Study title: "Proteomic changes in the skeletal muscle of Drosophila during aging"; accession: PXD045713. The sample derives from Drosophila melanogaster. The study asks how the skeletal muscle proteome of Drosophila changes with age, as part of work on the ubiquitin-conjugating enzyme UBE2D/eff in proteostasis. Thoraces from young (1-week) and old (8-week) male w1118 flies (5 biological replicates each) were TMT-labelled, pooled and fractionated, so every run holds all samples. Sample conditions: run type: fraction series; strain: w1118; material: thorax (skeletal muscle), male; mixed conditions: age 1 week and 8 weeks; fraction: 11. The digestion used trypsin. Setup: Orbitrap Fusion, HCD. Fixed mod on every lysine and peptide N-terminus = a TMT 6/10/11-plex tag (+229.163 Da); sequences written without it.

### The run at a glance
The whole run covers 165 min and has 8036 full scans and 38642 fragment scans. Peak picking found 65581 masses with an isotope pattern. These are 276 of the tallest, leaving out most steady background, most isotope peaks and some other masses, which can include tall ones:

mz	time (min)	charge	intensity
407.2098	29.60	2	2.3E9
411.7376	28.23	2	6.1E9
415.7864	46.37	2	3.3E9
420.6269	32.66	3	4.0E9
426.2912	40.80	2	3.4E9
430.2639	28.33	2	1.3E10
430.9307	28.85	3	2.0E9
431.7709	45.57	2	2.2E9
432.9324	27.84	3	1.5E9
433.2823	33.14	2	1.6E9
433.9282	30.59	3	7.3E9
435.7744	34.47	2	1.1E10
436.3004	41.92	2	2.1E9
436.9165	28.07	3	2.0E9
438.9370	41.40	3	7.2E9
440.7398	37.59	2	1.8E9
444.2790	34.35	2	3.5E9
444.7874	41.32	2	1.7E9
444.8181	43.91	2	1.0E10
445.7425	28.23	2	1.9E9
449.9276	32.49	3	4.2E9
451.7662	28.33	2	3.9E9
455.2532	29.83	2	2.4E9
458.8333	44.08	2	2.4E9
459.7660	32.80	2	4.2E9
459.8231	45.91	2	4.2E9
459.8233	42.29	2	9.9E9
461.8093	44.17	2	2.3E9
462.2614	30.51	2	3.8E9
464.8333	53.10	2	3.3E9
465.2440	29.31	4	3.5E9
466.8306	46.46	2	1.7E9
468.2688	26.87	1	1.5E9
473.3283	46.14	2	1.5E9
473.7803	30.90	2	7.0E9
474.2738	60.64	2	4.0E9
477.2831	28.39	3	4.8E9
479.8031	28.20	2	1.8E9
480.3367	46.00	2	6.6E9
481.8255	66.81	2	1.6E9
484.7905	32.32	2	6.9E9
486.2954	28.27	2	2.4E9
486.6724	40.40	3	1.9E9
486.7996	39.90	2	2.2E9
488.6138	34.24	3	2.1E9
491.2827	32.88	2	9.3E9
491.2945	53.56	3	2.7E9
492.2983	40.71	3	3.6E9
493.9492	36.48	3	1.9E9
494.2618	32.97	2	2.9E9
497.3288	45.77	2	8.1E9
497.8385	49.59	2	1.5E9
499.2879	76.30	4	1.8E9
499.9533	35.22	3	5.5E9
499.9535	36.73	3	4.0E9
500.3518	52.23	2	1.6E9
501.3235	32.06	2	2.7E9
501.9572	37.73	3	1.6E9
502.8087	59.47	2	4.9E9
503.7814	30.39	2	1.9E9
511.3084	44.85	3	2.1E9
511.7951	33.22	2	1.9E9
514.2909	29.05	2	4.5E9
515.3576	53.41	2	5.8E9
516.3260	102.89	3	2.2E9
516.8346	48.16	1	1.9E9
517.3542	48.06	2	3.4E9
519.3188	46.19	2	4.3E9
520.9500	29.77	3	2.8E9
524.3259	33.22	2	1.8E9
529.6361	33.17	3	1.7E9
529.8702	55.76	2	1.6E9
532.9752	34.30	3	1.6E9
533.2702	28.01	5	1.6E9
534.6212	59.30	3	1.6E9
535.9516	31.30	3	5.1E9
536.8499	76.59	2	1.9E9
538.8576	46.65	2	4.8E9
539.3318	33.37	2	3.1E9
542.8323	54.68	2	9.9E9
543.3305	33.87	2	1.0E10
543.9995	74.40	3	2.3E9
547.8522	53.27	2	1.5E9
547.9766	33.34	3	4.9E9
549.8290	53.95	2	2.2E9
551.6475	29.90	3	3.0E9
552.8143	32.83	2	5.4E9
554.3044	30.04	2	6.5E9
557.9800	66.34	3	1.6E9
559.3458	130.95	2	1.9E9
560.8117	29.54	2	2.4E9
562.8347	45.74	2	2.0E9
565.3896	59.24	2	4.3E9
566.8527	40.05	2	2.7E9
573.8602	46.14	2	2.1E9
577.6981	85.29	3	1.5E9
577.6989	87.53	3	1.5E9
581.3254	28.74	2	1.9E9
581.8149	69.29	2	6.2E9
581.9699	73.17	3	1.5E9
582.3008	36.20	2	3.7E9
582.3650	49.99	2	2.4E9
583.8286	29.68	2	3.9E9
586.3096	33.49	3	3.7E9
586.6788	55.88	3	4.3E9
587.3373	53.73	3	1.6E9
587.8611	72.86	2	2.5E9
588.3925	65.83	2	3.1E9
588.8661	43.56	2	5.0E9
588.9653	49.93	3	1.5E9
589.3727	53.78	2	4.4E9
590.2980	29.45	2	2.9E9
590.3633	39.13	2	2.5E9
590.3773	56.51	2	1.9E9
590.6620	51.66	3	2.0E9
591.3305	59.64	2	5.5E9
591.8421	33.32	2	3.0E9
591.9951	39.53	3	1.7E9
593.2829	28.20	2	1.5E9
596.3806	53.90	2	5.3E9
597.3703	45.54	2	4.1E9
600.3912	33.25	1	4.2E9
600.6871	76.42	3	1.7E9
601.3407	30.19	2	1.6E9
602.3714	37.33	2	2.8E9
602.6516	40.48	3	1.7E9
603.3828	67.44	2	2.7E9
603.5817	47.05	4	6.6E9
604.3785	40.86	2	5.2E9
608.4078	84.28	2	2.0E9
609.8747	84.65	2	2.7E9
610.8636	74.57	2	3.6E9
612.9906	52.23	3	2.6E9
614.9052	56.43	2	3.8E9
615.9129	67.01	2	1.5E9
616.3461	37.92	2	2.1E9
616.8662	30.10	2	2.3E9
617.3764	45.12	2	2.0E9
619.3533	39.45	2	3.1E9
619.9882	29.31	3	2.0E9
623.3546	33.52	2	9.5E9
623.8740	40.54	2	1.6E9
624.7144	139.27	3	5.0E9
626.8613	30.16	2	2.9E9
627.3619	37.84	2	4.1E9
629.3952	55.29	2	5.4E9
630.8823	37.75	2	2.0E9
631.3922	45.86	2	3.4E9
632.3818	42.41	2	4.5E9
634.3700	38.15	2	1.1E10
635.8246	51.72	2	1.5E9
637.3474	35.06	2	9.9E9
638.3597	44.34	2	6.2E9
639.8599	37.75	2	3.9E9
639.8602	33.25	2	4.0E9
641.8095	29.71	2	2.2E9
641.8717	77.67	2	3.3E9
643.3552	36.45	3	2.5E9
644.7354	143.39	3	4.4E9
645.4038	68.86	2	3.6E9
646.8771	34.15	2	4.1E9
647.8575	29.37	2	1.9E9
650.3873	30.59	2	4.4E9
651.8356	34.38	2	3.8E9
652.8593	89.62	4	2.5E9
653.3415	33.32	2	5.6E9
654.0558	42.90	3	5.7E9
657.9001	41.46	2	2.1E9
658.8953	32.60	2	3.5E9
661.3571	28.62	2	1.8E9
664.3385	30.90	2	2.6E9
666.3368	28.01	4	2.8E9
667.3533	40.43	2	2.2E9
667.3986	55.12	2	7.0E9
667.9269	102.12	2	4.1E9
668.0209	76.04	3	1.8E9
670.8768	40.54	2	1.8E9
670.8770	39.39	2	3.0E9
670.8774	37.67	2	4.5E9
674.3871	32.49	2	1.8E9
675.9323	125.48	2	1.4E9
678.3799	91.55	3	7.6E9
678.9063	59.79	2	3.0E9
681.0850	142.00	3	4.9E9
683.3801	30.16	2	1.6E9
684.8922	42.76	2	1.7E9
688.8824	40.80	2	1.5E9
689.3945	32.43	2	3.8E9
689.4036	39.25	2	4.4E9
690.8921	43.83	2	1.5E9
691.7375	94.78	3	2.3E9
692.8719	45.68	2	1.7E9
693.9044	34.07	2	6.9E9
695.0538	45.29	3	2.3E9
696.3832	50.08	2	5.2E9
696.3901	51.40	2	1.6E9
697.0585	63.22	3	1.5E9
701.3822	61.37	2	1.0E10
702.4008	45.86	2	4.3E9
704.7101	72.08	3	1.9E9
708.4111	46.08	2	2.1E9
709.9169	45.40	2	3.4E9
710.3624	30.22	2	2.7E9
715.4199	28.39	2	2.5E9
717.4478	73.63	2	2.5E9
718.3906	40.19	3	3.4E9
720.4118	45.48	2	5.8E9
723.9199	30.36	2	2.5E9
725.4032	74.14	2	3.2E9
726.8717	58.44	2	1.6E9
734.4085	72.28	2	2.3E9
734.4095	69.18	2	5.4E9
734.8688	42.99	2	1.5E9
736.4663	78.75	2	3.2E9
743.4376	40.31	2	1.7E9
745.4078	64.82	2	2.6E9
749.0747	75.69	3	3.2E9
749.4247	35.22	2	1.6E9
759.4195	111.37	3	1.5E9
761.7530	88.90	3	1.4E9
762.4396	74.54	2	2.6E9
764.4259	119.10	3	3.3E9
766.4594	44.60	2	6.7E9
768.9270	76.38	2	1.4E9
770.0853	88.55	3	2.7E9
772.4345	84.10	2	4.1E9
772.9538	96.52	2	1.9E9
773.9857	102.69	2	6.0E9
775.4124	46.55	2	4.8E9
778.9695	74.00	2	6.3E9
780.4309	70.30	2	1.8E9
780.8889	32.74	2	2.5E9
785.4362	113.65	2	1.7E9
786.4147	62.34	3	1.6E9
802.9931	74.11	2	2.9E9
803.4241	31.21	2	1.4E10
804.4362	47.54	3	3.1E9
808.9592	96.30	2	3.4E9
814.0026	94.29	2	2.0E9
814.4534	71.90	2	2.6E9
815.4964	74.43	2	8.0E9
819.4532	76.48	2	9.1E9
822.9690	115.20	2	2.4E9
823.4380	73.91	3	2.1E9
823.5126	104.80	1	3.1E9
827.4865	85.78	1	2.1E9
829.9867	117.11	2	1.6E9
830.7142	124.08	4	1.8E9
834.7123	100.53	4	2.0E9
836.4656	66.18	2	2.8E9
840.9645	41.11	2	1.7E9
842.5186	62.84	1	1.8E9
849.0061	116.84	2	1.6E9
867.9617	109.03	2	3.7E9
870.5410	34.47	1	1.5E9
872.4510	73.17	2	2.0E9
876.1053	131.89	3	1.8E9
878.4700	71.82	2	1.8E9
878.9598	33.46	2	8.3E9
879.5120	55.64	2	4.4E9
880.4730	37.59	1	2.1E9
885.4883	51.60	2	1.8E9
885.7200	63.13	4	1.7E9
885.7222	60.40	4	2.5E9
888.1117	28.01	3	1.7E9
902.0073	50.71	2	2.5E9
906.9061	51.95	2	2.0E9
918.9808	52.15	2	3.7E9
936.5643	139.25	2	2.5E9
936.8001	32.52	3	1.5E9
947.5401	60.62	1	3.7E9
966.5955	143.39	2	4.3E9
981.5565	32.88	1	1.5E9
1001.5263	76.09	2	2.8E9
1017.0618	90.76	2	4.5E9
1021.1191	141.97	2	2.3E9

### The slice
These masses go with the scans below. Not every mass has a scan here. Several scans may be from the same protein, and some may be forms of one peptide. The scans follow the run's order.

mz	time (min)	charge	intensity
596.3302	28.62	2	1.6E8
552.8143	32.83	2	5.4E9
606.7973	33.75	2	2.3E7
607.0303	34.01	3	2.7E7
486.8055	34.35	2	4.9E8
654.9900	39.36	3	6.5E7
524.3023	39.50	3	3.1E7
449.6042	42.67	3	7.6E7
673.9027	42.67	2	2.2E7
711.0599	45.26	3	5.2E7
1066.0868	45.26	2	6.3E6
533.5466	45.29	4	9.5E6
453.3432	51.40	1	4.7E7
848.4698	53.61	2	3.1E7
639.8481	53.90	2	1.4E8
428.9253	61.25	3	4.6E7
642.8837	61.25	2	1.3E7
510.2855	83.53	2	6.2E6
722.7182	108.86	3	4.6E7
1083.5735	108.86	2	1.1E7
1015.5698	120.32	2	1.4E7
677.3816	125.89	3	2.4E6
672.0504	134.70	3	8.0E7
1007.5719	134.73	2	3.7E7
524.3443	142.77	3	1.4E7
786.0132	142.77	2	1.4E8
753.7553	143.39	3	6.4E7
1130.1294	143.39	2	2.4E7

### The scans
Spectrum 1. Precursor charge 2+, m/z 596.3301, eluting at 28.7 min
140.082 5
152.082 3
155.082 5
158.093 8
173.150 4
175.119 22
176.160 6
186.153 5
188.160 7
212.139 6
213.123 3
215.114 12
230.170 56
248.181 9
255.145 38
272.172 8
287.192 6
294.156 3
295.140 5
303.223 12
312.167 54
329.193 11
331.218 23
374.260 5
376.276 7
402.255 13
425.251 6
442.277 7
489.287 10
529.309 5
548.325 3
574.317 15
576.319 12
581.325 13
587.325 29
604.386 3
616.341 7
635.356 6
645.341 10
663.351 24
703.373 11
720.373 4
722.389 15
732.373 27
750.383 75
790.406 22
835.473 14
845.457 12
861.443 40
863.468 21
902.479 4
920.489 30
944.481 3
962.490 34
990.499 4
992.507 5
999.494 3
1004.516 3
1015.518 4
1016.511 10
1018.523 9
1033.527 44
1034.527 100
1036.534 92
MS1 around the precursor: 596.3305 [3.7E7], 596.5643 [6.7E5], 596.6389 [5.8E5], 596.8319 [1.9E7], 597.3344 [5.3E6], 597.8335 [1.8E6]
Fragment assignments:
y1 +R 175.12
y2 +P 272.17
y3 +G 329.19
y4 +I 442.28
y5 +S 529.31
y6 +S 616.34
y7 +S 703.37
y8 +S 790.41
y9 +A 861.44
b1 +T 331.22
b2 +A 402.26
b3 +S 489.29
b4 +S 576.32
b5 +S 663.35
b6 +S 750.38
b7 +I 863.47
b8 +G 920.49
y1-NH3 158.09
y2-NH3 255.15
y3-NH3 312.17
y4-NH3 425.25
b5-H2O 645.34
b6-H2O 732.37
b7-H2O 845.46
b8-H2O 902.48
a1 303.22
a2 374.26
a4 548.33
a5 635.36
a6 722.39
a7 835.47
parent-H2O++ 587.33
int. GP 155.08
whole tag 230.17
Sequence: TASSSSIGPR
Reliability: secure, 99%
From: Dynactin subunit 1 (DCTN1-p150, P13496)

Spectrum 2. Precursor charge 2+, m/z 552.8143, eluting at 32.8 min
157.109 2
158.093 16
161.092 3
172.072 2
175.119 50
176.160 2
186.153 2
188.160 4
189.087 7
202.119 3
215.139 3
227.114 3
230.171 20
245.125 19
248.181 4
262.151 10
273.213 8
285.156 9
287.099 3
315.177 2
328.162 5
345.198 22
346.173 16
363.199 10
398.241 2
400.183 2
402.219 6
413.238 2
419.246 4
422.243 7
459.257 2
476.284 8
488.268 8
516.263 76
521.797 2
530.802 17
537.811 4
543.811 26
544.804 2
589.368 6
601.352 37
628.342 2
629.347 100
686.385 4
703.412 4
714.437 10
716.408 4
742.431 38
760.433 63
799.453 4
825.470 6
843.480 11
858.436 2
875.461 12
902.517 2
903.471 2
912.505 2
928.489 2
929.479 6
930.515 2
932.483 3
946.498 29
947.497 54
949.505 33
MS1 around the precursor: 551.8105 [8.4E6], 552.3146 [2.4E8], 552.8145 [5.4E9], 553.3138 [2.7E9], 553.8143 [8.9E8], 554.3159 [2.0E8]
Fragment assignments:
y1 +R 175.12
y2 +S 262.15
y3 +T 363.20
y4 +I 476.28
y5 +L 589.37
y6 +N 703.41
y7 +G 760.43
b1 +D 345.20
b2 +G 402.22
b3 +N 516.26
b4 +L 629.35
b5 +I 742.43
b6 +T 843.48
b7 +S 930.52
y1-H2O 157.11
y1-NH3 158.09
y2-NH3 245.13
y3-NH3 346.17
y4-NH3 459.26
y6-NH3 686.39
b6-H2O 825.47
b7-H2O 912.51
a3 488.27
a4 601.35
a5 714.44
a7 902.52
parent-H2O++ 543.81
int. TS-CO 161.09
int. GN 172.07
int. TS 189.09
int. IT 215.14
int. GNL 285.16
int. GNLI 398.24
whole tag 230.17
Sequence: DGNLITSR
Reliability: uncertain, 50%
Could also be: DGNIITSR [uncertain, 50%]
The I/L forms fit the peaks equally well.
From: Protein DJ-1alpha (DJ-1alpha, A1Z9J4) (or a close relative)

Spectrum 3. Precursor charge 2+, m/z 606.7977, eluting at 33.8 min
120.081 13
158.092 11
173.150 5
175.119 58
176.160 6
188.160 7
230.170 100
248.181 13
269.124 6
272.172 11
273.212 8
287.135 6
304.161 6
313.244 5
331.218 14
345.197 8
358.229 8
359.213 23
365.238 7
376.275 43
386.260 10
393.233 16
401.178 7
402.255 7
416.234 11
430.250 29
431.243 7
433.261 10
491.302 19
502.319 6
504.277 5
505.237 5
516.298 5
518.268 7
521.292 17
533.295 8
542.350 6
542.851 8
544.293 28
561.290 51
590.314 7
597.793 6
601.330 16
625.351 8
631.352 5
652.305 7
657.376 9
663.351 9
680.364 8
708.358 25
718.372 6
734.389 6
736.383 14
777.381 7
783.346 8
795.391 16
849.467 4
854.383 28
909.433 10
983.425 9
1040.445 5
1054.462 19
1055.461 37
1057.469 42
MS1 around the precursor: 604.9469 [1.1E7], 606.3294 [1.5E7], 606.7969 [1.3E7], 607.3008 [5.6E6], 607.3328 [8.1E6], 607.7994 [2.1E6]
Fragment assignments:
y1 +R 175.12
y2 +E 304.16
y4 +SN 505.24
y5 +F 652.31
y6 +M 783.35
y7 +A 854.38
b1 +E 359.21
b2 +A 430.25
b3 +M 561.29
b4 +F 708.36
b5 +S 795.39
b6 +N 909.43
y1-NH3 158.09
y2-NH3 287.14
y3-NH3 401.18
b5-H2O 777.38
a1 331.22
a2 402.26
a3 533.30
a4 680.36
parent-H2O++ 597.79
imm(F) 120.08
whole tag 230.17
Sequence: EAMFSNER
Reliability: secure, 99%
From: RE03989p (Dmel\CG6830, Q9VGJ8)

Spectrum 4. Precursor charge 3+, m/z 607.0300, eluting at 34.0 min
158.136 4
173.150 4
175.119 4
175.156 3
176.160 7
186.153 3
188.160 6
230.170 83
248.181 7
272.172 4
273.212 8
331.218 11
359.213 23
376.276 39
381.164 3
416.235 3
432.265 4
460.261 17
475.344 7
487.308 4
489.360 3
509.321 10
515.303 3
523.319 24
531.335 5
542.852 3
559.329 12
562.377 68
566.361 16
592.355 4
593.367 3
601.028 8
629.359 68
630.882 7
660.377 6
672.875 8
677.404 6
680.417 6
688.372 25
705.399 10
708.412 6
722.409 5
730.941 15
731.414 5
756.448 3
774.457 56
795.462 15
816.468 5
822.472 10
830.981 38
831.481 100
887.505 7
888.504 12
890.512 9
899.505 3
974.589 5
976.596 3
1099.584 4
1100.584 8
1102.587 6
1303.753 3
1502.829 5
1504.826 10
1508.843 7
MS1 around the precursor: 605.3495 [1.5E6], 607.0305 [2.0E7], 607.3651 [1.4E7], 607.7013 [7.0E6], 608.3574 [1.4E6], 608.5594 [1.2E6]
Fragment assignments:
y1 +K 376.28
y2 +V 475.34
y3 +S 562.38
y4 +D 677.40
y5 +P 774.46
y6++ +K 566.36
y7++ +E 630.88
y8++ +V 680.42
y9++ +T 730.94
b1 +E 359.21
b2 +T 460.26
b3 +V 559.33
b4 +E 688.37
b5++ +K 523.32
b7++ +PD 629.36
b8++ +S 672.88
b9++ +V 722.41
y4-NH3 660.38
y5-H2O 756.45
a1 331.22
a2 432.27
a3 531.34
parent-H2O+++ 601.03
int. EK 487.31
whole tag 230.17
Sequence: ETVEKPDSVK
Reliability: secure, 99%
From: GH07049p (Dmel\CG6409, Q9VTC3)

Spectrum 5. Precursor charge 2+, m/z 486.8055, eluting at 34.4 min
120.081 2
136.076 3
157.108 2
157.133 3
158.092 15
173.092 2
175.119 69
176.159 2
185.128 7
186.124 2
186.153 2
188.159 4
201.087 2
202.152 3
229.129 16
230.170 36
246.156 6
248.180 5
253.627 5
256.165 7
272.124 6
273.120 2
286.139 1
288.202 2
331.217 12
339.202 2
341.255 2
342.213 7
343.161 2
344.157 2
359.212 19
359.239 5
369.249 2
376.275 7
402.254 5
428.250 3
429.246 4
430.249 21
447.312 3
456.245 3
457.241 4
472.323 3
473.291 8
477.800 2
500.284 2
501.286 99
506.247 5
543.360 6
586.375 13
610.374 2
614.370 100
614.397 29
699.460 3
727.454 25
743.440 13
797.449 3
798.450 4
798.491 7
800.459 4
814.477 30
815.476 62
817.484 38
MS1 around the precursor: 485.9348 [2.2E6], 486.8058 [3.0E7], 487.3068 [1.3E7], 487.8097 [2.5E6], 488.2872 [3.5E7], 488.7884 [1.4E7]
Fragment assignments:
y1 +R 175.12
y2 +A 246.16
y3 +I 359.24
y4 +I 472.32
y5 +A 543.36
y6 +A 614.40
b1 +E 359.21
b2 +A 430.25
b3 +A 501.29
b4 +I 614.37
b5 +I 727.45
b6 +A 798.49
y1-H2O 157.11
y1-NH3 158.09
y2-NH3 229.13
y3-NH3 342.21
a1 331.22
a2 402.25
a3 473.29
a4 586.38
a5 699.46
parent-H2O++ 477.80
int. AI-CO 157.13
int. AI 185.13
int. AAI 256.17
int. AAII 369.25
whole tag 230.17
Sequence: EAAIIAR
Reliability: secure, 99%
From: Lysosomal Pro-X carboxypeptidase (38C.55, Q9VIM0)

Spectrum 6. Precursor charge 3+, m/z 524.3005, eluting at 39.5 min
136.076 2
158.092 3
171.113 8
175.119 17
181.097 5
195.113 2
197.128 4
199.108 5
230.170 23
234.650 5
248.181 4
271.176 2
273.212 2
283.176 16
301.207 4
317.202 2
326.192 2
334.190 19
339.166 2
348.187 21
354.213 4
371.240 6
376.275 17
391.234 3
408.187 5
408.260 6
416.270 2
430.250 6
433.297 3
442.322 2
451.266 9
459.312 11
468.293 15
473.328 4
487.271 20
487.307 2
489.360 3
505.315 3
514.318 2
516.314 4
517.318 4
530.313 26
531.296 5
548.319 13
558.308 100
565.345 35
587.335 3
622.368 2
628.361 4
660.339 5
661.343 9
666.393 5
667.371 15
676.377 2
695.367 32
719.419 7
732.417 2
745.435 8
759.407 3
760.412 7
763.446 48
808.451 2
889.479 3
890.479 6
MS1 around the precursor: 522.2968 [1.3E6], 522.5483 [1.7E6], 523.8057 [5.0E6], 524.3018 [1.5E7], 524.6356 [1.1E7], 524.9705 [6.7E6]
Fragment assignments:
y1 +R 175.12
y3 +PV 371.24
y4 +P 468.29
y4++ 234.65
y5 +P 565.35
y5++ 283.18
y6 +T 666.39
y7 +P 763.45
b1 +A 301.21
b2 +E 430.25
b3 +G 487.27
b4 +A 558.31
b5 +H 695.37
b5++ 348.19
b6 +I 808.45
y1-NH3 158.09
y3-NH3 354.21
y4-NH3 451.27
y5-NH3 548.32
y7-H2O 745.44
a1 273.21
a4 530.31
a5 667.37
int. PT-CO 171.11
int. PT-H2O 181.10
int. PP 195.11
int. PV 197.13
int. PT 199.11
int. PPPV 391.23
whole tag 230.17
Sequence: AEGAHIPTPPPVR
Reliability: secure, 99%
From: IP05065p (Q29QJ2)

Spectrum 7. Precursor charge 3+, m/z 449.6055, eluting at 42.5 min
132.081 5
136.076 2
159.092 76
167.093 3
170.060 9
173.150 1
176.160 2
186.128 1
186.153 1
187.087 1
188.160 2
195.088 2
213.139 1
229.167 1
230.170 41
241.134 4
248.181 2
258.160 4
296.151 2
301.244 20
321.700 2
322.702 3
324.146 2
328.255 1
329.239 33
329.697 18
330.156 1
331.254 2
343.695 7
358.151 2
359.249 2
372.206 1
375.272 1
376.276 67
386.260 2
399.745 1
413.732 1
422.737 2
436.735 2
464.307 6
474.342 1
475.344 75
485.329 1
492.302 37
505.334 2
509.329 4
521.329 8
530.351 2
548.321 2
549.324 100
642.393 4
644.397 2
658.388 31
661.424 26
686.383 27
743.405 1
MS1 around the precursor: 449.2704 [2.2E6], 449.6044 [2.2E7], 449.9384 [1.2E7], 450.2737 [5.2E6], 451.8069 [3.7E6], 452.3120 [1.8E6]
Fragment assignments:
y1 +K 376.28
y2 +V 475.34
y3 +W 661.42
y4++ +H 399.75
b1 +V 329.24
b2 +Y 492.30
b3 +G 549.32
b4 +H 686.38
b4++ 343.70
b5++ +W 436.74
y1-NH3 359.25
y3-NH3 644.40
y3-NH3++ 322.70
a1 301.24
a2 464.31
a3 521.33
a4 658.39
int. GH-CO 167.09
int. GH 195.09
int. HW-CO 296.15
int. HW 324.15
int. YGH 358.15
imm(Y) 136.08
imm(W) 159.09
whole tag 230.17
Sequence: VYGHWVK
Reliability: secure, 99%
From: phosphorylase kinase (PhKgamma, Q9VYV7)

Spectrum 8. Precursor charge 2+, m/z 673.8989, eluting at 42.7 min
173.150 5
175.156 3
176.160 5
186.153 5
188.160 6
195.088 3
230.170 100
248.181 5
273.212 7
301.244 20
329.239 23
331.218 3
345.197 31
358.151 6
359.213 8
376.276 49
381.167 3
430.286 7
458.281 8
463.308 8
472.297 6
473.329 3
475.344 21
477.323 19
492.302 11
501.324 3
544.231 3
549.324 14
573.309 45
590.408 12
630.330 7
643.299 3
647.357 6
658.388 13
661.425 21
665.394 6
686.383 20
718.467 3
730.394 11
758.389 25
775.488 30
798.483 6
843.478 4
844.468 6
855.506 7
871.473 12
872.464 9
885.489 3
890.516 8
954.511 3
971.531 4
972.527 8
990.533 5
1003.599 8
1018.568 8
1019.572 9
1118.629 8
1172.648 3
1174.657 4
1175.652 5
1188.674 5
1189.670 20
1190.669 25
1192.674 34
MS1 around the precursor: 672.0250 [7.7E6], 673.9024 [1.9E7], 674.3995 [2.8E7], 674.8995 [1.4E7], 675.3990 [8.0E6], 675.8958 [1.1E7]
The same neutral mass as scan 7, in a different charge state and at about the same time. Shared peaks include that scan's b1, b2, b3, b4, y1, y2 and y3.
Fragment assignments:
y1 +K 376.28
y2 +V 475.34
y3 +W 661.43
y4 +H 798.48
y5 +G 855.51
y6 +Y 1018.57
b1 +V 329.24
b2 +Y 492.30
b3 +G 549.32
b4 +H 686.38
b5 +W 872.46
b6 +V 971.53
a1 301.24
a4 658.39
a5 844.47
parent-NH3++ 665.39
int. YGH 358.15
int. GHW 381.17
int. YGHW 544.23
whole tag 230.17
y6 13C 1019.57
Sequence: VYGHWVK
Reliability: probable, 90%
From: phosphorylase kinase (PhKgamma, Q9VYV7)

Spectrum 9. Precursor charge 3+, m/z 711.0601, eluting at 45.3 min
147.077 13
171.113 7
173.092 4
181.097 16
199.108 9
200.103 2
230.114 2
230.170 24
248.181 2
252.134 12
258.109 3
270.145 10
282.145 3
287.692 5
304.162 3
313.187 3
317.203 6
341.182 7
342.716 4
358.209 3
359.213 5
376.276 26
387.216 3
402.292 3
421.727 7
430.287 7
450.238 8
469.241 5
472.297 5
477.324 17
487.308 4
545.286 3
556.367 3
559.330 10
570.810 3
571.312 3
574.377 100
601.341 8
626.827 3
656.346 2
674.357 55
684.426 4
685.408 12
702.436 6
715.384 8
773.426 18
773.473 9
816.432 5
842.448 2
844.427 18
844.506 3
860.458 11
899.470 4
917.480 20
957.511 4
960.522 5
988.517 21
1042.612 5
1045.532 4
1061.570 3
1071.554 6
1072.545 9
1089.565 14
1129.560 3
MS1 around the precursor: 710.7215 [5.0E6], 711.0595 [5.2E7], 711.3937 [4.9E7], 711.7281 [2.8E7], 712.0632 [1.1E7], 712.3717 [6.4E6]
Fragment assignments:
y1 +K 376.28
y2 +T 477.32
y3 +P 574.38
y3++ 287.69
y4 +Q 702.44
y5 +A 773.47
y6 +A 844.51
y8 +PT 1042.61
b1 +S 317.20
b2 +I 430.29
b3 +E 559.33
b4 +D 674.36
b5 +V 773.43
b6 +S 860.46
b7 +G 917.48
b8 +A 988.52
b9 +T 1089.57
y3-H2O 556.37
y4-H2O 684.43
y4-NH3 685.41
y4-H2O++ 342.72
b4-H2O 656.35
b6-H2O 842.45
b7-H2O 899.47
b9-H2O 1071.55
a2 402.29
a8 960.52
a9 1061.57
int. TP-CO 171.11
int. AT 173.09
int. TP-H2O 181.10
int. TP 199.11
int. AQ 200.10
int. GAT 230.11
int. ATP-H2O 252.13
int. ATP 270.15
int. PTAA 341.18
int. PTAAQ 469.24
whole tag 230.17
Sequence: SIEDVSGATPTAAQPTK
Reliability: secure, 99%
From: Dynactin subunit 1 (DCTN1-p150, P13496)

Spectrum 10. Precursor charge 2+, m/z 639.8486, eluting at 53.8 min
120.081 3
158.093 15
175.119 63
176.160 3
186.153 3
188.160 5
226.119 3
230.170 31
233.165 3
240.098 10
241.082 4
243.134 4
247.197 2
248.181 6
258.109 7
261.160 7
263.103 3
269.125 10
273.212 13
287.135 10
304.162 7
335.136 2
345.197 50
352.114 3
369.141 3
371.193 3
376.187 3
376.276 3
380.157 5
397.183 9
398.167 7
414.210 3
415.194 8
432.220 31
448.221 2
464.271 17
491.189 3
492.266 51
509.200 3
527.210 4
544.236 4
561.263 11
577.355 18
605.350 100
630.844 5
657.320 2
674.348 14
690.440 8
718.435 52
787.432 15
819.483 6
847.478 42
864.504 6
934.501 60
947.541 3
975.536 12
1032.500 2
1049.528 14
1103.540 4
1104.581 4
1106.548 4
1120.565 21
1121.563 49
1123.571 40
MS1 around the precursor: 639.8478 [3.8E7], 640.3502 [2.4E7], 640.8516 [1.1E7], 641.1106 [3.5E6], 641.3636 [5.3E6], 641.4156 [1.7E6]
Fragment assignments:
y1 +R 175.12
y2 +E 304.16
y3 +Q 432.22
y4 +E 561.26
y5 +I 674.35
y6 +L 787.43
y7 +F 934.50
b1 +D 345.20
b2 +F 492.27
b3 +L 605.35
b4 +I 718.44
b5 +E 847.48
b6 +Q 975.54
b7 +E 1104.58
y1-NH3 158.09
y2-NH3 287.14
y3-H2O 414.21
y3-NH3 415.19
y4-NH3 544.24
y5-NH3 657.32
a2 464.27
a3 577.36
a4 690.44
a5 819.48
a6 947.54
parent-H2O++ 630.84
int. FL-CO 233.17
int. EQ-H2O 240.10
int. IE 243.13
int. EQ 258.11
int. FL 261.16
int. IEQ 371.19
imm(F) 120.08
whole tag 230.17
Sequence: DFLIEQER
Reliability: secure, 99%
From: LDLR chaperone boca (boca, Q8T9B6)

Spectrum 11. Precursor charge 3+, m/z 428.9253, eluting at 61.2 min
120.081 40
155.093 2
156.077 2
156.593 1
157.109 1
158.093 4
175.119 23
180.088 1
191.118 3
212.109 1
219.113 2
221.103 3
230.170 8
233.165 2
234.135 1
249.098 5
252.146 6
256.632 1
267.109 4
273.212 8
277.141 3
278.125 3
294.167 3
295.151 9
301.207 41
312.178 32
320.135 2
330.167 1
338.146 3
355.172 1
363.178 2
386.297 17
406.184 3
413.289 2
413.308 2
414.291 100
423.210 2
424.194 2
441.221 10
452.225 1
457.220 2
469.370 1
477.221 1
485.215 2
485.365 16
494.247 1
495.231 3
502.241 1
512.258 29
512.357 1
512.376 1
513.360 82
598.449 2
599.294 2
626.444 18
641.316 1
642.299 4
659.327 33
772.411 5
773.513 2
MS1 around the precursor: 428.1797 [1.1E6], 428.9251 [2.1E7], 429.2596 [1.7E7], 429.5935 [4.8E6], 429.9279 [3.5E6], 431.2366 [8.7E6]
Fragment assignments:
y1 +R 175.12
y2 +H 312.18
y2++ 156.59
y3 +E 441.22
y4 +A 512.26
y4++ 256.63
y5 +F 659.33
y5++ 330.17
y6 +I 772.41
b1 +A 301.21
b2 +L 414.29
b3 +V 513.36
b4 +I 626.44
b5 +F 773.51
y1-H2O 157.11
y1-NH3 158.09
y2-H2O 294.17
y2-NH3 295.15
y3-H2O 423.21
y3-NH3 424.19
y3-H2O++ 212.11
y4-H2O 494.25
y4-NH3 495.23
y5-H2O 641.32
y5-NH3 642.30
a1 273.21
a2 386.30
a3 485.37
a4 598.45
int. FA-CO 191.12
int. FA 219.11
int. EH-H2O 249.10
int. EH 267.11
int. AEH-H2O 320.14
int. AEH 338.15
int. FAEH 485.22
imm(F) 120.08
whole tag 230.17
Sequence: ALVIFAEHR
Reliability: secure, 99%
From: Lysosomal Pro-X carboxypeptidase (38C.55, Q9VIM0)

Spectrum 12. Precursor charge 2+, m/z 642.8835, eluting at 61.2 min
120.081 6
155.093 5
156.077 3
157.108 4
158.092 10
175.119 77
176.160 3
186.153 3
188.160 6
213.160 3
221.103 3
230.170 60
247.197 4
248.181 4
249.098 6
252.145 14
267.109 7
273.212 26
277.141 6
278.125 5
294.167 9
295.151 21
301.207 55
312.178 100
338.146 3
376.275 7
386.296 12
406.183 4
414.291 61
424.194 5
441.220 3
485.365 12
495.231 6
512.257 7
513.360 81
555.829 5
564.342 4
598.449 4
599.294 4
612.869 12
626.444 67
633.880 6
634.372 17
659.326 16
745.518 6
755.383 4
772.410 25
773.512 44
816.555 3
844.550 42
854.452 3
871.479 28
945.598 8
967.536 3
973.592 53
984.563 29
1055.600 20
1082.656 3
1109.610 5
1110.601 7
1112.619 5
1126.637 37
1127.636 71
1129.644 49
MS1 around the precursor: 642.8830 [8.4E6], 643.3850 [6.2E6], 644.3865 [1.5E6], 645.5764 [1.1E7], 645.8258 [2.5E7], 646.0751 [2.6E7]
Same neutral mass as scan 11, at another charge and at about the same time. The peaks in common include that scan's b4, b5, y1, y2, y3, y4, y5 and y6.
Fragment assignments:
y1 +R 175.12
y2 +H 312.18
y3 +E 441.22
y4 +A 512.26
y5 +F 659.33
y6 +I 772.41
y7 +V 871.48
y8 +L 984.56
b1 +A 301.21
b2 +L 414.29
b3 +V 513.36
b4 +I 626.44
b5 +F 773.51
b6 +A 844.55
b7 +E 973.59
b8++ +H 555.83
y1-H2O 157.11
y1-NH3 158.09
y2-H2O 294.17
y2-NH3 295.15
y3-NH3 424.19
y4-NH3 495.23
y6-NH3 755.38
y7-NH3 854.45
y8-NH3 967.54
a1 273.21
a2 386.30
a3 485.37
a4 598.45
a5 745.52
a6 816.56
a7 945.60
parent-H2O++ 633.88
parent-NH3++ 634.37
int. LV 213.16
int. EH-H2O 249.10
int. EH 267.11
int. AEH 338.15
imm(F) 120.08
whole tag 230.17
Sequence: ALVIFAEHR
Reliability: secure, 99%
From: Lysosomal Pro-X carboxypeptidase (38C.55, Q9VIM0)

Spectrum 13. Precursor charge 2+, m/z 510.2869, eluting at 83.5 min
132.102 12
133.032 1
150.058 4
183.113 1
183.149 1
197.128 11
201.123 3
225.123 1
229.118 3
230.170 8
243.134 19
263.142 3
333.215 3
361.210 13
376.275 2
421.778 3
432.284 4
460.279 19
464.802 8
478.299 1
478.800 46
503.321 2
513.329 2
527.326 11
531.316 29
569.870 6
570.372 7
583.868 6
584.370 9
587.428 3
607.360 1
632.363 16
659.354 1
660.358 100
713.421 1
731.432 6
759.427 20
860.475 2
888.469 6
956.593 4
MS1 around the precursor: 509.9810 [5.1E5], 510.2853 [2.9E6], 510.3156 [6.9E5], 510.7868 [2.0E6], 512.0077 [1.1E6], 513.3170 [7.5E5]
Fragment assignments:
y1 +L 132.10
y6 659.35
b1 +M 361.21
b2 +V 460.28
b3 +A 531.32
b4 +E 660.36
b5 +V 759.43
b6 +E 888.47
y2-H2O 243.13
a1 333.22
a2 432.28
a3 503.32
a4 632.36
a5 731.43
a6 860.48
int. EV-CO 201.12
int. EV 229.12
whole tag 230.17
Sequence: MVAEVEL
Reliability: secure, 99%
From: Glyoxylate reductase/hydroxypyruvate reductase (CG1236, Q8MR05)

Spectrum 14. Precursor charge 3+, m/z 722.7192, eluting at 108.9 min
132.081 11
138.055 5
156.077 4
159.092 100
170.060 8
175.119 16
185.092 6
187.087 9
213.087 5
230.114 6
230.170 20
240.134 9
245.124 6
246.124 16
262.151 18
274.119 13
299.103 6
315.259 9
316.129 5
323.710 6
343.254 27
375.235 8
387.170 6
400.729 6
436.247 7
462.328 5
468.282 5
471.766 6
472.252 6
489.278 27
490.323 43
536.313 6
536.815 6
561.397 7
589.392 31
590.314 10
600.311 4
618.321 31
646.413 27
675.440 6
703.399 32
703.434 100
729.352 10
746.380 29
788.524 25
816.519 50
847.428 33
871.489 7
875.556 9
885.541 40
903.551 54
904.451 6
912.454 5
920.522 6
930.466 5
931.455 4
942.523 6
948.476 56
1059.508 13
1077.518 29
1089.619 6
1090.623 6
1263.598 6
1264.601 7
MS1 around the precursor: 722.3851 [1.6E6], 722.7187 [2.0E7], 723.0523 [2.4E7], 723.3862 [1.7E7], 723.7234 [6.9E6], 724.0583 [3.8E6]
Fragment assignments:
y1 +R 175.12
y2 +S 262.15
y3 +L 375.24
y4 +N 489.28
y5 +E 618.32
y6 +Q 746.38
y7 +T 847.43
y8 +T 948.48
y9 +E 1077.52
y10 +W 1263.60
y16++ 912.45
b1 +L 343.25
b2 +F 490.32
b3 +V 589.39
b4 +G 646.41
b5 +G 703.43
b6 +L 816.52
b7 +S 903.55
y2-NH3 245.12
y4-NH3 472.25
y5-H2O 600.31
y6-NH3 729.35
y8-H2O 930.47
y8-NH3 931.46
y9-H2O 1059.51
b7-H2O 885.54
a1 315.26
a2 462.33
a3 561.40
a5 675.44
a6 788.52
a7 875.56
int. TQ 230.11
int. SW-CO 246.12
int. SW 274.12
int. WE 316.13
imm(W) 159.09
whole tag 230.17
y10 13C 1264.60
Sequence: LFVGGLSWETTQENLSR
Reliability: secure, 99%
From: Heterogeneous nuclear ribonucleoprotein 27C (Hrb27C, P48809)

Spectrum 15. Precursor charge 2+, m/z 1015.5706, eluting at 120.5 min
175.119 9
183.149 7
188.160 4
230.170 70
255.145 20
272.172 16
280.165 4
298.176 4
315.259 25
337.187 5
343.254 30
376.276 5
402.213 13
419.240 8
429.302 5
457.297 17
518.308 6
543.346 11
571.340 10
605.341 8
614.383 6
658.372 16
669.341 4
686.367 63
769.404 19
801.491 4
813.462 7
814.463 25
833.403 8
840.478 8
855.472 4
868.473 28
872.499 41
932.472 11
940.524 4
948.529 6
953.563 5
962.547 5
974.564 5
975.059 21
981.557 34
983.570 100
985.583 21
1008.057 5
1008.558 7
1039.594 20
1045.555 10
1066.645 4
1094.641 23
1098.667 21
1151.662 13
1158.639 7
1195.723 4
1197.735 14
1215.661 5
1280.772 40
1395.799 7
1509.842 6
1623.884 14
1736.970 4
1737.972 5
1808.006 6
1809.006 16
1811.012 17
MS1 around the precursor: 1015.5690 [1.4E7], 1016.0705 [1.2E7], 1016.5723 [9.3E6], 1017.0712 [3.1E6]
Fragment assignments:
y1 +R 175.12
y2 +P 272.17
y3 +F 419.24
y4 +V 518.31
y5 +S 605.34
y8 +GPI 872.50
y9 +I 985.58
y10 +L 1098.67
y11 +V 1197.74
b1 +L 343.25
b2 +N 457.30
b3 +N 571.34
b4 +D 686.37
b5 +M[+15.9949] 833.40
b6 +V 932.47
b7 +L 1045.56
b8 +I 1158.64
b9 +G 1215.66
y2-NH3 255.15
y3-NH3 402.21
y8-NH3 855.47
y12-CH4SO 1280.77
y13-CH4SO 1395.80
y14-CH4SO 1509.84
y15-CH4SO 1623.88
b4-NH3 669.34
b5-CH4SO 769.40
b6-CH4SO 868.47
b7-CH4SO 981.56
b8-CH4SO 1094.64
b9-CH4SO 1151.66
a1 315.26
a2 429.30
a3 543.35
a4 658.37
parent-CH4SO++ 983.57
int. PIS-H2O 280.17
int. PIS 298.18
whole tag 230.17
Sequence: LNNDM[+15.9949]VLIGPISVFPR
Reliability: secure, 99%
From: NADH dehydrogenase [ubiquinone] 1 alpha subcomplex assembly factor 3 (NdufAF3, Q9W1H9)

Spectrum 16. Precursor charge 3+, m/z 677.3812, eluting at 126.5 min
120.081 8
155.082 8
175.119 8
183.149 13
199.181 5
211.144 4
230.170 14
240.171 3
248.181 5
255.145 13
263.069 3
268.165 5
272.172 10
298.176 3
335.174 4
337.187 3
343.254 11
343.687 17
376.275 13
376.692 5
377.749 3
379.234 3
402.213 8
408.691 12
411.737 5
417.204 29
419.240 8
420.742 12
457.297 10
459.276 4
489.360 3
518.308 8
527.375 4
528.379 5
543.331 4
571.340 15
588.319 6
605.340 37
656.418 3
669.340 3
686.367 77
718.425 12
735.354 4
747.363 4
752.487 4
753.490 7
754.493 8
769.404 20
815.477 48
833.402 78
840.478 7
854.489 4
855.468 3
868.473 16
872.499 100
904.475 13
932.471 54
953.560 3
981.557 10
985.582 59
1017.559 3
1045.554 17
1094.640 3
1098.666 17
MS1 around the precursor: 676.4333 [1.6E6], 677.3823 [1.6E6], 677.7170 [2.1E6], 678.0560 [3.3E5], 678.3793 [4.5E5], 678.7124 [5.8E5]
The same neutral mass as scan 15, in a different charge state, but 6 min later. Recurring here: scan 15's y1, y2, y3, y4, y5, y8, y9 and y10.
Fragment assignments:
y1 +R 175.12
y2 +P 272.17
y3 +F 419.24
y4 +V 518.31
y5 +S 605.34
y6 +I 718.43
y7 +P 815.48
y8 +G 872.50
y9 +I 985.58
y10 +L 1098.67
b1 +L 343.25
b2 +N 457.30
b3 +N 571.34
b4 +D 686.37
b5 +M[+15.9949] 833.40
b6 +V 932.47
b7 +L 1045.55
y2-NH3 255.15
y3-NH3 402.21
y5-NH3 588.32
y8-H2O 854.49
y8-NH3 855.47
b4-NH3 669.34
b5-CH4SO 769.40
b6-CH4SO 868.47
b7-CH4SO 981.56
b8-CH4SO 1094.64
a6 904.48
a7 1017.56
int. GP 155.08
int. PI-CO 183.15
int. PI 211.14
int. DM[+15.9949] 263.07
int. IGP 268.17
int. PIS 298.18
imm(F) 120.08
whole tag 230.17
Sequence: LNNDM[+15.9949]VLIGPISVFPR
Reliability: secure, 99%
From: NADH dehydrogenase [ubiquinone] 1 alpha subcomplex assembly factor 3 (NdufAF3, Q9W1H9)

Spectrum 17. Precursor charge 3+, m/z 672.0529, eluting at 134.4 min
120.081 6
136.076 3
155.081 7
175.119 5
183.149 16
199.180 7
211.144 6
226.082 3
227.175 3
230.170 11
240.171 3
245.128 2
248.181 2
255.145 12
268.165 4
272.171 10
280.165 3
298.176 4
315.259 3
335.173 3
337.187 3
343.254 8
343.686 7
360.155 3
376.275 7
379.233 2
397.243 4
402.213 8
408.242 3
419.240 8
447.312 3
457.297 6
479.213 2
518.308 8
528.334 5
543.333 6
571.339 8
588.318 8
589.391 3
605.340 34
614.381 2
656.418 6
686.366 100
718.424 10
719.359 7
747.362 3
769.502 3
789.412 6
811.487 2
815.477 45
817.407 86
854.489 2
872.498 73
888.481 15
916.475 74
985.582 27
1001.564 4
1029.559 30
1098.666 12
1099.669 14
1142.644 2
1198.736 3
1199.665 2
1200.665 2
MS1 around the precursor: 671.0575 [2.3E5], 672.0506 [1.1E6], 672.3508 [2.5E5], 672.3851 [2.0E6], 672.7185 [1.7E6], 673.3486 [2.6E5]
Relative to scan 16, the neutral mass is about 15.98 Da lighter. Shared peaks include scan 16's y3, y4, y5, y6, y7, y8, y9 and y10. Moved by the same mass: scan 16's b5 to 817.41, b6 to 916.48, b7 to 1029.56.
Fragment assignments:
y1 +R 175.12
y2 +P 272.17
y3 +F 419.24
y4 +V 518.31
y5 +S 605.34
y6 +I 718.42
y7 +P 815.48
y7++ 408.24
y8 +G 872.50
y9 +I 985.58
y10 +L 1098.67
b1 +L 343.25
b2 +N 457.30
b3 +N 571.34
b4 +D 686.37
b5 +M 817.41
b6 +V 916.48
b7 +L 1029.56
b8 +I 1142.64
b9 +G 1199.67
y2-NH3 255.15
y3-NH3 402.21
y5-NH3 588.32
y8-H2O 854.49
a1 315.26
a5 789.41
a6 888.48
a7 1001.56
int. GP 155.08
int. PI-CO 183.15
int. LI-CO 199.18
int. PI 211.14
int. LI 227.18
int. FP 245.13
int. IGP 268.17
int. PIS-H2O 280.17
int. PIS 298.18
int. PISV 397.24
imm(F) 120.08
whole tag 230.17
y10 13C 1099.67
b9 13C 1200.67
Sequence: LNNDMVLIGPISVFPR
Reliability: secure, 99%
From: NADH dehydrogenase [ubiquinone] 1 alpha subcomplex assembly factor 3 (NdufAF3, Q9W1H9)

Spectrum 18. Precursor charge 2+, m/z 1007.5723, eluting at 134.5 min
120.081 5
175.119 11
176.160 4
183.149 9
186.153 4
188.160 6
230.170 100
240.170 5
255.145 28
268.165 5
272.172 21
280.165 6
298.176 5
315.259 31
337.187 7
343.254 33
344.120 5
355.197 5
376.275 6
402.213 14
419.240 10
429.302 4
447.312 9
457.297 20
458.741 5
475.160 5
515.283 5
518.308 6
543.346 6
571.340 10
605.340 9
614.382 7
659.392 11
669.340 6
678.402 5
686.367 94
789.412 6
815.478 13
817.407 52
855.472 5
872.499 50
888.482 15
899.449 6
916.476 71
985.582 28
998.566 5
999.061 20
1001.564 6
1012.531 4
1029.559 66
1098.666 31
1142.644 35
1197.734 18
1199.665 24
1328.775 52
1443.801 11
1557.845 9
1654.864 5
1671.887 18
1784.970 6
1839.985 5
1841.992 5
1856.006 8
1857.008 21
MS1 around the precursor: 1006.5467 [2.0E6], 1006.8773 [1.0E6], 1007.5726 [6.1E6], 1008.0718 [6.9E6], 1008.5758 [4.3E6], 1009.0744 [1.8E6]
The same neutral mass as scan 17, in a different charge state and at about the same time. Recurring here: scan 17's y2, y3, y4, y5, y7, y8, y9 and y10.
Fragment assignments:
y1 +R 175.12
y2 +P 272.17
y3 +F 419.24
y4 +V 518.31
y5 +S 605.34
y7 +PI 815.48
y8 +G 872.50
y9 +I 985.58
y10 +L 1098.67
y11 +V 1197.73
y12 +M 1328.78
y13 +D 1443.80
y14 +N 1557.85
y15 +N 1671.89
b1 +L 343.25
b2 +N 457.30
b3 +N 571.34
b4 +D 686.37
b5 +M 817.41
b6 +V 916.48
b7 +L 1029.56
b8 +I 1142.64
b9 +G 1199.67
y2-NH3 255.15
y3-NH3 402.21
y8-NH3 855.47
y15-NH3 1654.86
b4-NH3 669.34
b6-NH3 899.45
b7-NH3 1012.53
a1 315.26
a2 429.30
a3 543.35
a5 789.41
a6 888.48
a7 1001.56
parent-H2O++ 998.57
parent-NH3++ 999.06
int. IGP 268.17
int. PIS-H2O 280.17
int. PIS 298.18
int. NND 344.12
int. GPIS 355.20
int. NNDM 475.16
imm(F) 120.08
whole tag 230.17
Sequence: LNNDMVLIGPISVFPR
Reliability: secure, 99%
From: NADH dehydrogenase [ubiquinone] 1 alpha subcomplex assembly factor 3 (NdufAF3, Q9W1H9)

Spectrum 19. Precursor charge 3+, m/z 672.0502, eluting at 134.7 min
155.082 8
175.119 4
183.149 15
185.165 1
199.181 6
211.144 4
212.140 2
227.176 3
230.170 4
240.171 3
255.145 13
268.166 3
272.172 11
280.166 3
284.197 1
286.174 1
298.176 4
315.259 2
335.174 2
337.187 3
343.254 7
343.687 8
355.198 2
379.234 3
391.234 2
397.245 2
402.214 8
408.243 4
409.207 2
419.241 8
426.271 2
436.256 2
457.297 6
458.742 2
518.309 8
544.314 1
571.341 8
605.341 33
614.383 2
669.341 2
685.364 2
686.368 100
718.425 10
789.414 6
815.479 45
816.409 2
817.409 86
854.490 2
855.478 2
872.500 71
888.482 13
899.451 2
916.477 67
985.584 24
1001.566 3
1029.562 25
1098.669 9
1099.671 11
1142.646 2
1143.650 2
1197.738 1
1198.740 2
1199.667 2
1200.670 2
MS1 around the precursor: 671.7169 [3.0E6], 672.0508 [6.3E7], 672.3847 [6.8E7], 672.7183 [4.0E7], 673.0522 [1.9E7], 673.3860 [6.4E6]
Same neutral mass as scan 18, at another charge and at about the same time. Shared peaks include scan 18's y3, y4, y5, y7, y8, y9, y10 and y11.
Fragment assignments:
y1 +R 175.12
y2 +P 272.17
y3 +F 419.24
y4 +V 518.31
y5 +S 605.34
y6 +I 718.43
y7 +P 815.48
y7++ 408.24
y8 +G 872.50
y9 +I 985.58
y10 +L 1098.67
y11 +V 1197.74
b1 +L 343.25
b2 +N 457.30
b3 +N 571.34
b4 +D 686.37
b5 +M 817.41
b6 +V 916.48
b7 +L 1029.56
b8 +I 1142.65
b9 +G 1199.67
y2-NH3 255.15
y3-NH3 402.21
y8-H2O 854.49
y8-NH3 855.48
b4-NH3 669.34
b6-NH3 899.45
a1 315.26
a5 789.41
a6 888.48
a7 1001.57
int. GP 155.08
int. PI-CO 183.15
int. LI-CO 199.18
int. PI 211.14
int. LI 227.18
int. IGP 268.17
int. PIS-H2O 280.17
int. LIG 284.20
int. PIS 298.18
int. GPIS 355.20
int. PISV 397.25
int. PISVF 544.31
whole tag 230.17
y10 13C 1099.67
b8 13C 1143.65
y11 13C 1198.74
b9 13C 1200.67
Sequence: LNNDMVLIGPISVFPR
Reliability: secure, 99%
From: NADH dehydrogenase [ubiquinone] 1 alpha subcomplex assembly factor 3 (NdufAF3, Q9W1H9)

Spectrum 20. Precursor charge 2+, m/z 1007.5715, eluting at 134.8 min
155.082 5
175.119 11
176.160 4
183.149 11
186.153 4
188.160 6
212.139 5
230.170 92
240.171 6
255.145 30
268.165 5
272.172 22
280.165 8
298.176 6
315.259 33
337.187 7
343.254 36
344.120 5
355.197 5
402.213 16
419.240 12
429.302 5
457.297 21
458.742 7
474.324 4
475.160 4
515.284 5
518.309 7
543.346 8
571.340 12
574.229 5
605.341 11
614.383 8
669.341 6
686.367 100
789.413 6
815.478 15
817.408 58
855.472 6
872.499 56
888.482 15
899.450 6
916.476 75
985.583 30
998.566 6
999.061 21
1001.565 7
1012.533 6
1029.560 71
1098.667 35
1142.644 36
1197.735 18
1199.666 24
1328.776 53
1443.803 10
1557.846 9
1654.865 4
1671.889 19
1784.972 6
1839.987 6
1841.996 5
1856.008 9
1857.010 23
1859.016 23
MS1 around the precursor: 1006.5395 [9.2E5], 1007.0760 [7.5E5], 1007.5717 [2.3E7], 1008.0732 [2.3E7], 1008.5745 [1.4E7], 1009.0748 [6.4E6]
Same neutral mass as scan 19, in a different charge state and at about the same time. Recurring here: that scan's y3, y4, y5, y7, y8, y9, y10 and y11.
Fragment assignments:
y1 +R 175.12
y2 +P 272.17
y3 +F 419.24
y4 +V 518.31
y5 +S 605.34
y7 +PI 815.48
y8 +G 872.50
y9 +I 985.58
y10 +L 1098.67
y11 +V 1197.74
y12 +M 1328.78
y13 +D 1443.80
y14 +N 1557.85
y15 +N 1671.89
b1 +L 343.25
b2 +N 457.30
b3 +N 571.34
b4 +D 686.37
b5 +M 817.41
b6 +V 916.48
b7 +L 1029.56
b8 +I 1142.64
b9 +G 1199.67
y2-NH3 255.15
y3-NH3 402.21
y8-NH3 855.47
y15-NH3 1654.87
b4-NH3 669.34
b6-NH3 899.45
b7-NH3 1012.53
a1 315.26
a2 429.30
a3 543.35
a5 789.41
a6 888.48
a7 1001.57
parent-H2O++ 998.57
parent-NH3++ 999.06
int. GP 155.08
int. IGP 268.17
int. PIS-H2O 280.17
int. PIS 298.18
int. NND 344.12
int. GPIS 355.20
int. NNDM 475.16
whole tag 230.17
Sequence: LNNDMVLIGPISVFPR
Reliability: secure, 99%
From: NADH dehydrogenase [ubiquinone] 1 alpha subcomplex assembly factor 3 (NdufAF3, Q9W1H9)

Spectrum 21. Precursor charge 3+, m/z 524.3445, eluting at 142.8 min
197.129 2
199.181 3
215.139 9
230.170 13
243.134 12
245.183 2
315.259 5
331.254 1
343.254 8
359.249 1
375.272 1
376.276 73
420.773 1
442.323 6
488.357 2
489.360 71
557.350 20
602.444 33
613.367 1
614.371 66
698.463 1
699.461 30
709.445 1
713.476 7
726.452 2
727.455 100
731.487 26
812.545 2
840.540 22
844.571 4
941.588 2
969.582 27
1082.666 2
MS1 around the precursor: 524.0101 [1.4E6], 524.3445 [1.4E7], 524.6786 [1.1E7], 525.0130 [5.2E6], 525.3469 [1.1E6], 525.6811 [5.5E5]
Fragment assignments:
y1 +K 376.28
y2 +L 489.36
y2++ 245.18
y3 +L 602.44
y4 +E 731.49
y5 +I 844.57
b1 +I 343.25
b2 +V 442.32
b3 +D 557.35
b4 +G 614.37
b5 +I 727.46
b6 +I 840.54
b7 +E 969.58
b8 +L 1082.67
y1-NH3 359.25
y4-H2O 713.48
b5-H2O 709.45
a1 315.26
a5 699.46
a6 812.55
a7 941.59
int. IE-CO 215.14
int. IE 243.13
whole tag 230.17
Sequence: IVDGIIELLK
Reliability: secure, 99%
From: Dynactin subunit 1 (DCTN1-p150, P13496)

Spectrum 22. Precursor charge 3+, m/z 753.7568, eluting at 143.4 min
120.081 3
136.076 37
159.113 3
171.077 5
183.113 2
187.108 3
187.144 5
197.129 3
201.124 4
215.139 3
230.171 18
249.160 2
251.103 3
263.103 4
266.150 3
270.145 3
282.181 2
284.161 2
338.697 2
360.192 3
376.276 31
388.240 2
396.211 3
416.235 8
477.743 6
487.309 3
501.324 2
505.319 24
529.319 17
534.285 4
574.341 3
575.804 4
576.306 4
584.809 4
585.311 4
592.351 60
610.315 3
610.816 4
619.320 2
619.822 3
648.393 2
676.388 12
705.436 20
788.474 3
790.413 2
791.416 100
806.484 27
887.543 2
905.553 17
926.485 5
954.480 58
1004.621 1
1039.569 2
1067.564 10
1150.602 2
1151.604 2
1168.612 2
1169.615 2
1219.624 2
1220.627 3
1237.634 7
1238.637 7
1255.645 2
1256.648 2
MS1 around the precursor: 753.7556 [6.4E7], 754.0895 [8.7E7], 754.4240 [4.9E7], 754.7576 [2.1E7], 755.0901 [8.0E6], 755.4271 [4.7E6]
Fragment assignments:
y1 +K 376.28
y2 +E 505.32
y3 +S 592.35
y4 +L 705.44
y5 +T 806.48
y6 +V 905.55
y7 +V 1004.62
b2 +GE 416.24
b3 +L 529.32
b4 +F 676.39
b5 +D 791.42
b6 +Y 954.48
b7 +L 1067.56
b8 +T 1168.61
b9 +S 1255.65
y2-H2O 487.31
y3-H2O 574.34
y5-H2O 788.47
y6-H2O 887.54
b8-H2O 1150.60
b9-H2O 1237.63
a2 388.24
a3 501.32
a4 648.39
a6 926.49
a7 1039.57
int. SV-CO 159.11
int. VT-H2O 183.11
int. SV 187.11
int. LT-CO 187.14
int. LT-H2O 197.13
int. VT 201.12
int. LT 215.14
int. FD 263.10
imm(F) 120.08
imm(Y) 136.08
whole tag 230.17
b8-H2O 13C 1151.60
b8 13C 1169.62
b9-H2O 13C 1238.64
b9 13C 1256.65
Sequence: GELFDYLTSVVTLSEK
Reliability: secure, 99%
From: phosphorylase kinase (PhKgamma, Q9VYV7)

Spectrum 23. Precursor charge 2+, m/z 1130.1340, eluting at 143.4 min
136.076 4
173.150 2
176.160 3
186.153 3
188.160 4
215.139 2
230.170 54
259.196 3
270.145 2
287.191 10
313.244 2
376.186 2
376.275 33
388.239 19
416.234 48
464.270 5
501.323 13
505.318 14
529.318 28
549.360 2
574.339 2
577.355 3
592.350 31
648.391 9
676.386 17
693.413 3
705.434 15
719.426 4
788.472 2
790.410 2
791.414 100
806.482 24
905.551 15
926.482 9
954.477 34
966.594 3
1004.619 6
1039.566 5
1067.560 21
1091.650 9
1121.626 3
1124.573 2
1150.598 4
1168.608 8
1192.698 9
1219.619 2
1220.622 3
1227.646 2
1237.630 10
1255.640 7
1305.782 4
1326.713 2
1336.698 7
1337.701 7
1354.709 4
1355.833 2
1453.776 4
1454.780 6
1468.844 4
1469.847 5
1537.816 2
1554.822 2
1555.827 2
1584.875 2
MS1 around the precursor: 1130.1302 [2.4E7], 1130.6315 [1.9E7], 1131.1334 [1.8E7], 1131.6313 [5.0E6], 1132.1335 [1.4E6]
The same neutral mass as scan 22, at another charge and at about the same time. Shared peaks include scan 22's b9, y1, y2, y3, y4, y5, y6 and y7.
Fragment assignments:
y1 +K 376.28
y2 +E 505.32
y3 +S 592.35
y4 +L 705.43
y5 +T 806.48
y6 +V 905.55
y7 +V 1004.62
y8 +S 1091.65
y9 +T 1192.70
y10 +L 1305.78
y11 +Y 1468.84
b1 +G 287.19
b2 +E 416.23
b3 +L 529.32
b4 +F 676.39
b5 +D 791.41
b6 +Y 954.48
b7 +L 1067.56
b8 +T 1168.61
b9 +S 1255.64
b10 +V 1354.71
b11 +V 1453.78
b12 +T 1554.82
y3-H2O 574.34
y5-H2O 788.47
b8-H2O 1150.60
b9-H2O 1237.63
b10-H2O 1336.70
a1 259.20
a2 388.24
a3 501.32
a4 648.39
a6 926.48
a7 1039.57
a9 1227.65
a10 1326.71
parent-NH3++ 1121.63
int. LT 215.14
int. LFD 376.19
imm(Y) 136.08
whole tag 230.17
b10-H2O 13C 1337.70
b11 13C 1454.78
y11 13C 1469.85
b12 13C 1555.83
Sequence: GELFDYLTSVVTLSEK
Reliability: secure, 99%
From: phosphorylase kinase (PhKgamma, Q9VYV7)

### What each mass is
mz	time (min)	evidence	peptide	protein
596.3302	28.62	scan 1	TASSSSIGPR	DCTN1-p150
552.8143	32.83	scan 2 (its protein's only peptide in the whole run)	DGNLITSR (I or L uncertain)	DJ-1alpha (or a close relative) (rests on one peptide)
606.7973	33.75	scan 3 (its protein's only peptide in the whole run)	EAMFSNER	RE03989p (Q9VGJ8) (rests on one peptide)
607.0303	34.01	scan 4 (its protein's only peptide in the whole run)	ETVEKPDSVK	GH07049p (Q9VTC3) (rests on one peptide)
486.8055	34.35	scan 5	EAAIIAR	38C.55
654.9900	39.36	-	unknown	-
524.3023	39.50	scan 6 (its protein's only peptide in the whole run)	AEGAHIPTPPPVR	IP05065p (Q29QJ2) (rests on one peptide)
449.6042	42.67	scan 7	VYGHWVK	PhKgamma
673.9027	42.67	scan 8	VYGHWVK	PhKgamma
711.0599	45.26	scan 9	SIEDVSGATPTAAQPTK	DCTN1-p150
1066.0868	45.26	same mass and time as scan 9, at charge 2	SIEDVSGATPTAAQPTK	DCTN1-p150
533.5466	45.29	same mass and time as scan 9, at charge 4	SIEDVSGATPTAAQPTK	DCTN1-p150
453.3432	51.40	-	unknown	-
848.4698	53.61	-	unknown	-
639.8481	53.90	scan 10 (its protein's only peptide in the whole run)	DFLIEQER	boca (rests on one peptide)
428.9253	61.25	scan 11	ALVIFAEHR	38C.55
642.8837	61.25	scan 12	ALVIFAEHR	38C.55
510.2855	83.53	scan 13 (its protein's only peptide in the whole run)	MVAEVEL	Glyoxylate reductase/hydroxypyruvate reductase (Q8MR05) (rests on one peptide)
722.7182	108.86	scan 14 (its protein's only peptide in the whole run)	LFVGGLSWETTQENLSR	Hrb27C (rests on one peptide)
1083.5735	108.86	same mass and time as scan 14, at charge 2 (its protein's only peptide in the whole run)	LFVGGLSWETTQENLSR	Hrb27C (rests on one peptide)
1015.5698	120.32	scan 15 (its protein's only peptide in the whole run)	LNNDM[+15.9949]VLIGPISVFPR	NdufAF3 (rests on one peptide)
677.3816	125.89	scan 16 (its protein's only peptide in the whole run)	LNNDM[+15.9949]VLIGPISVFPR	NdufAF3 (rests on one peptide)
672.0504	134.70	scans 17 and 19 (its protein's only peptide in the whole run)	LNNDMVLIGPISVFPR	NdufAF3 (rests on one peptide)
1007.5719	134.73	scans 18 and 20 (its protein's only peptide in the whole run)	LNNDMVLIGPISVFPR	NdufAF3 (rests on one peptide)
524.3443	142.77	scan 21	IVDGIIELLK	DCTN1-p150
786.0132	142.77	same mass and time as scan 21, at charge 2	IVDGIIELLK	DCTN1-p150
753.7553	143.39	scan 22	GELFDYLTSVVTLSEK	PhKgamma
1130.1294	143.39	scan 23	GELFDYLTSVVTLSEK	PhKgamma

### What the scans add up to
- Scans 1, 9 and 21: 3 peptides of Dynactin subunit 1 (DCTN1-p150, P13496). These scans cover residues 85-101, 133-142 and 726-735 of its 1265 residues.
- Scans 5, 11 and 12: 2 peptides of Lysosomal Pro-X carboxypeptidase (38C.55, Q9VIM0). These scans cover residues 104-112 and 464-470 of its 475 residues.
- Scans 7, 8, 22 and 23: 2 peptides of phosphorylase kinase (PhKgamma, Q9VYV7). These scans cover residues 113-128 and 525-531 of its 560 residues.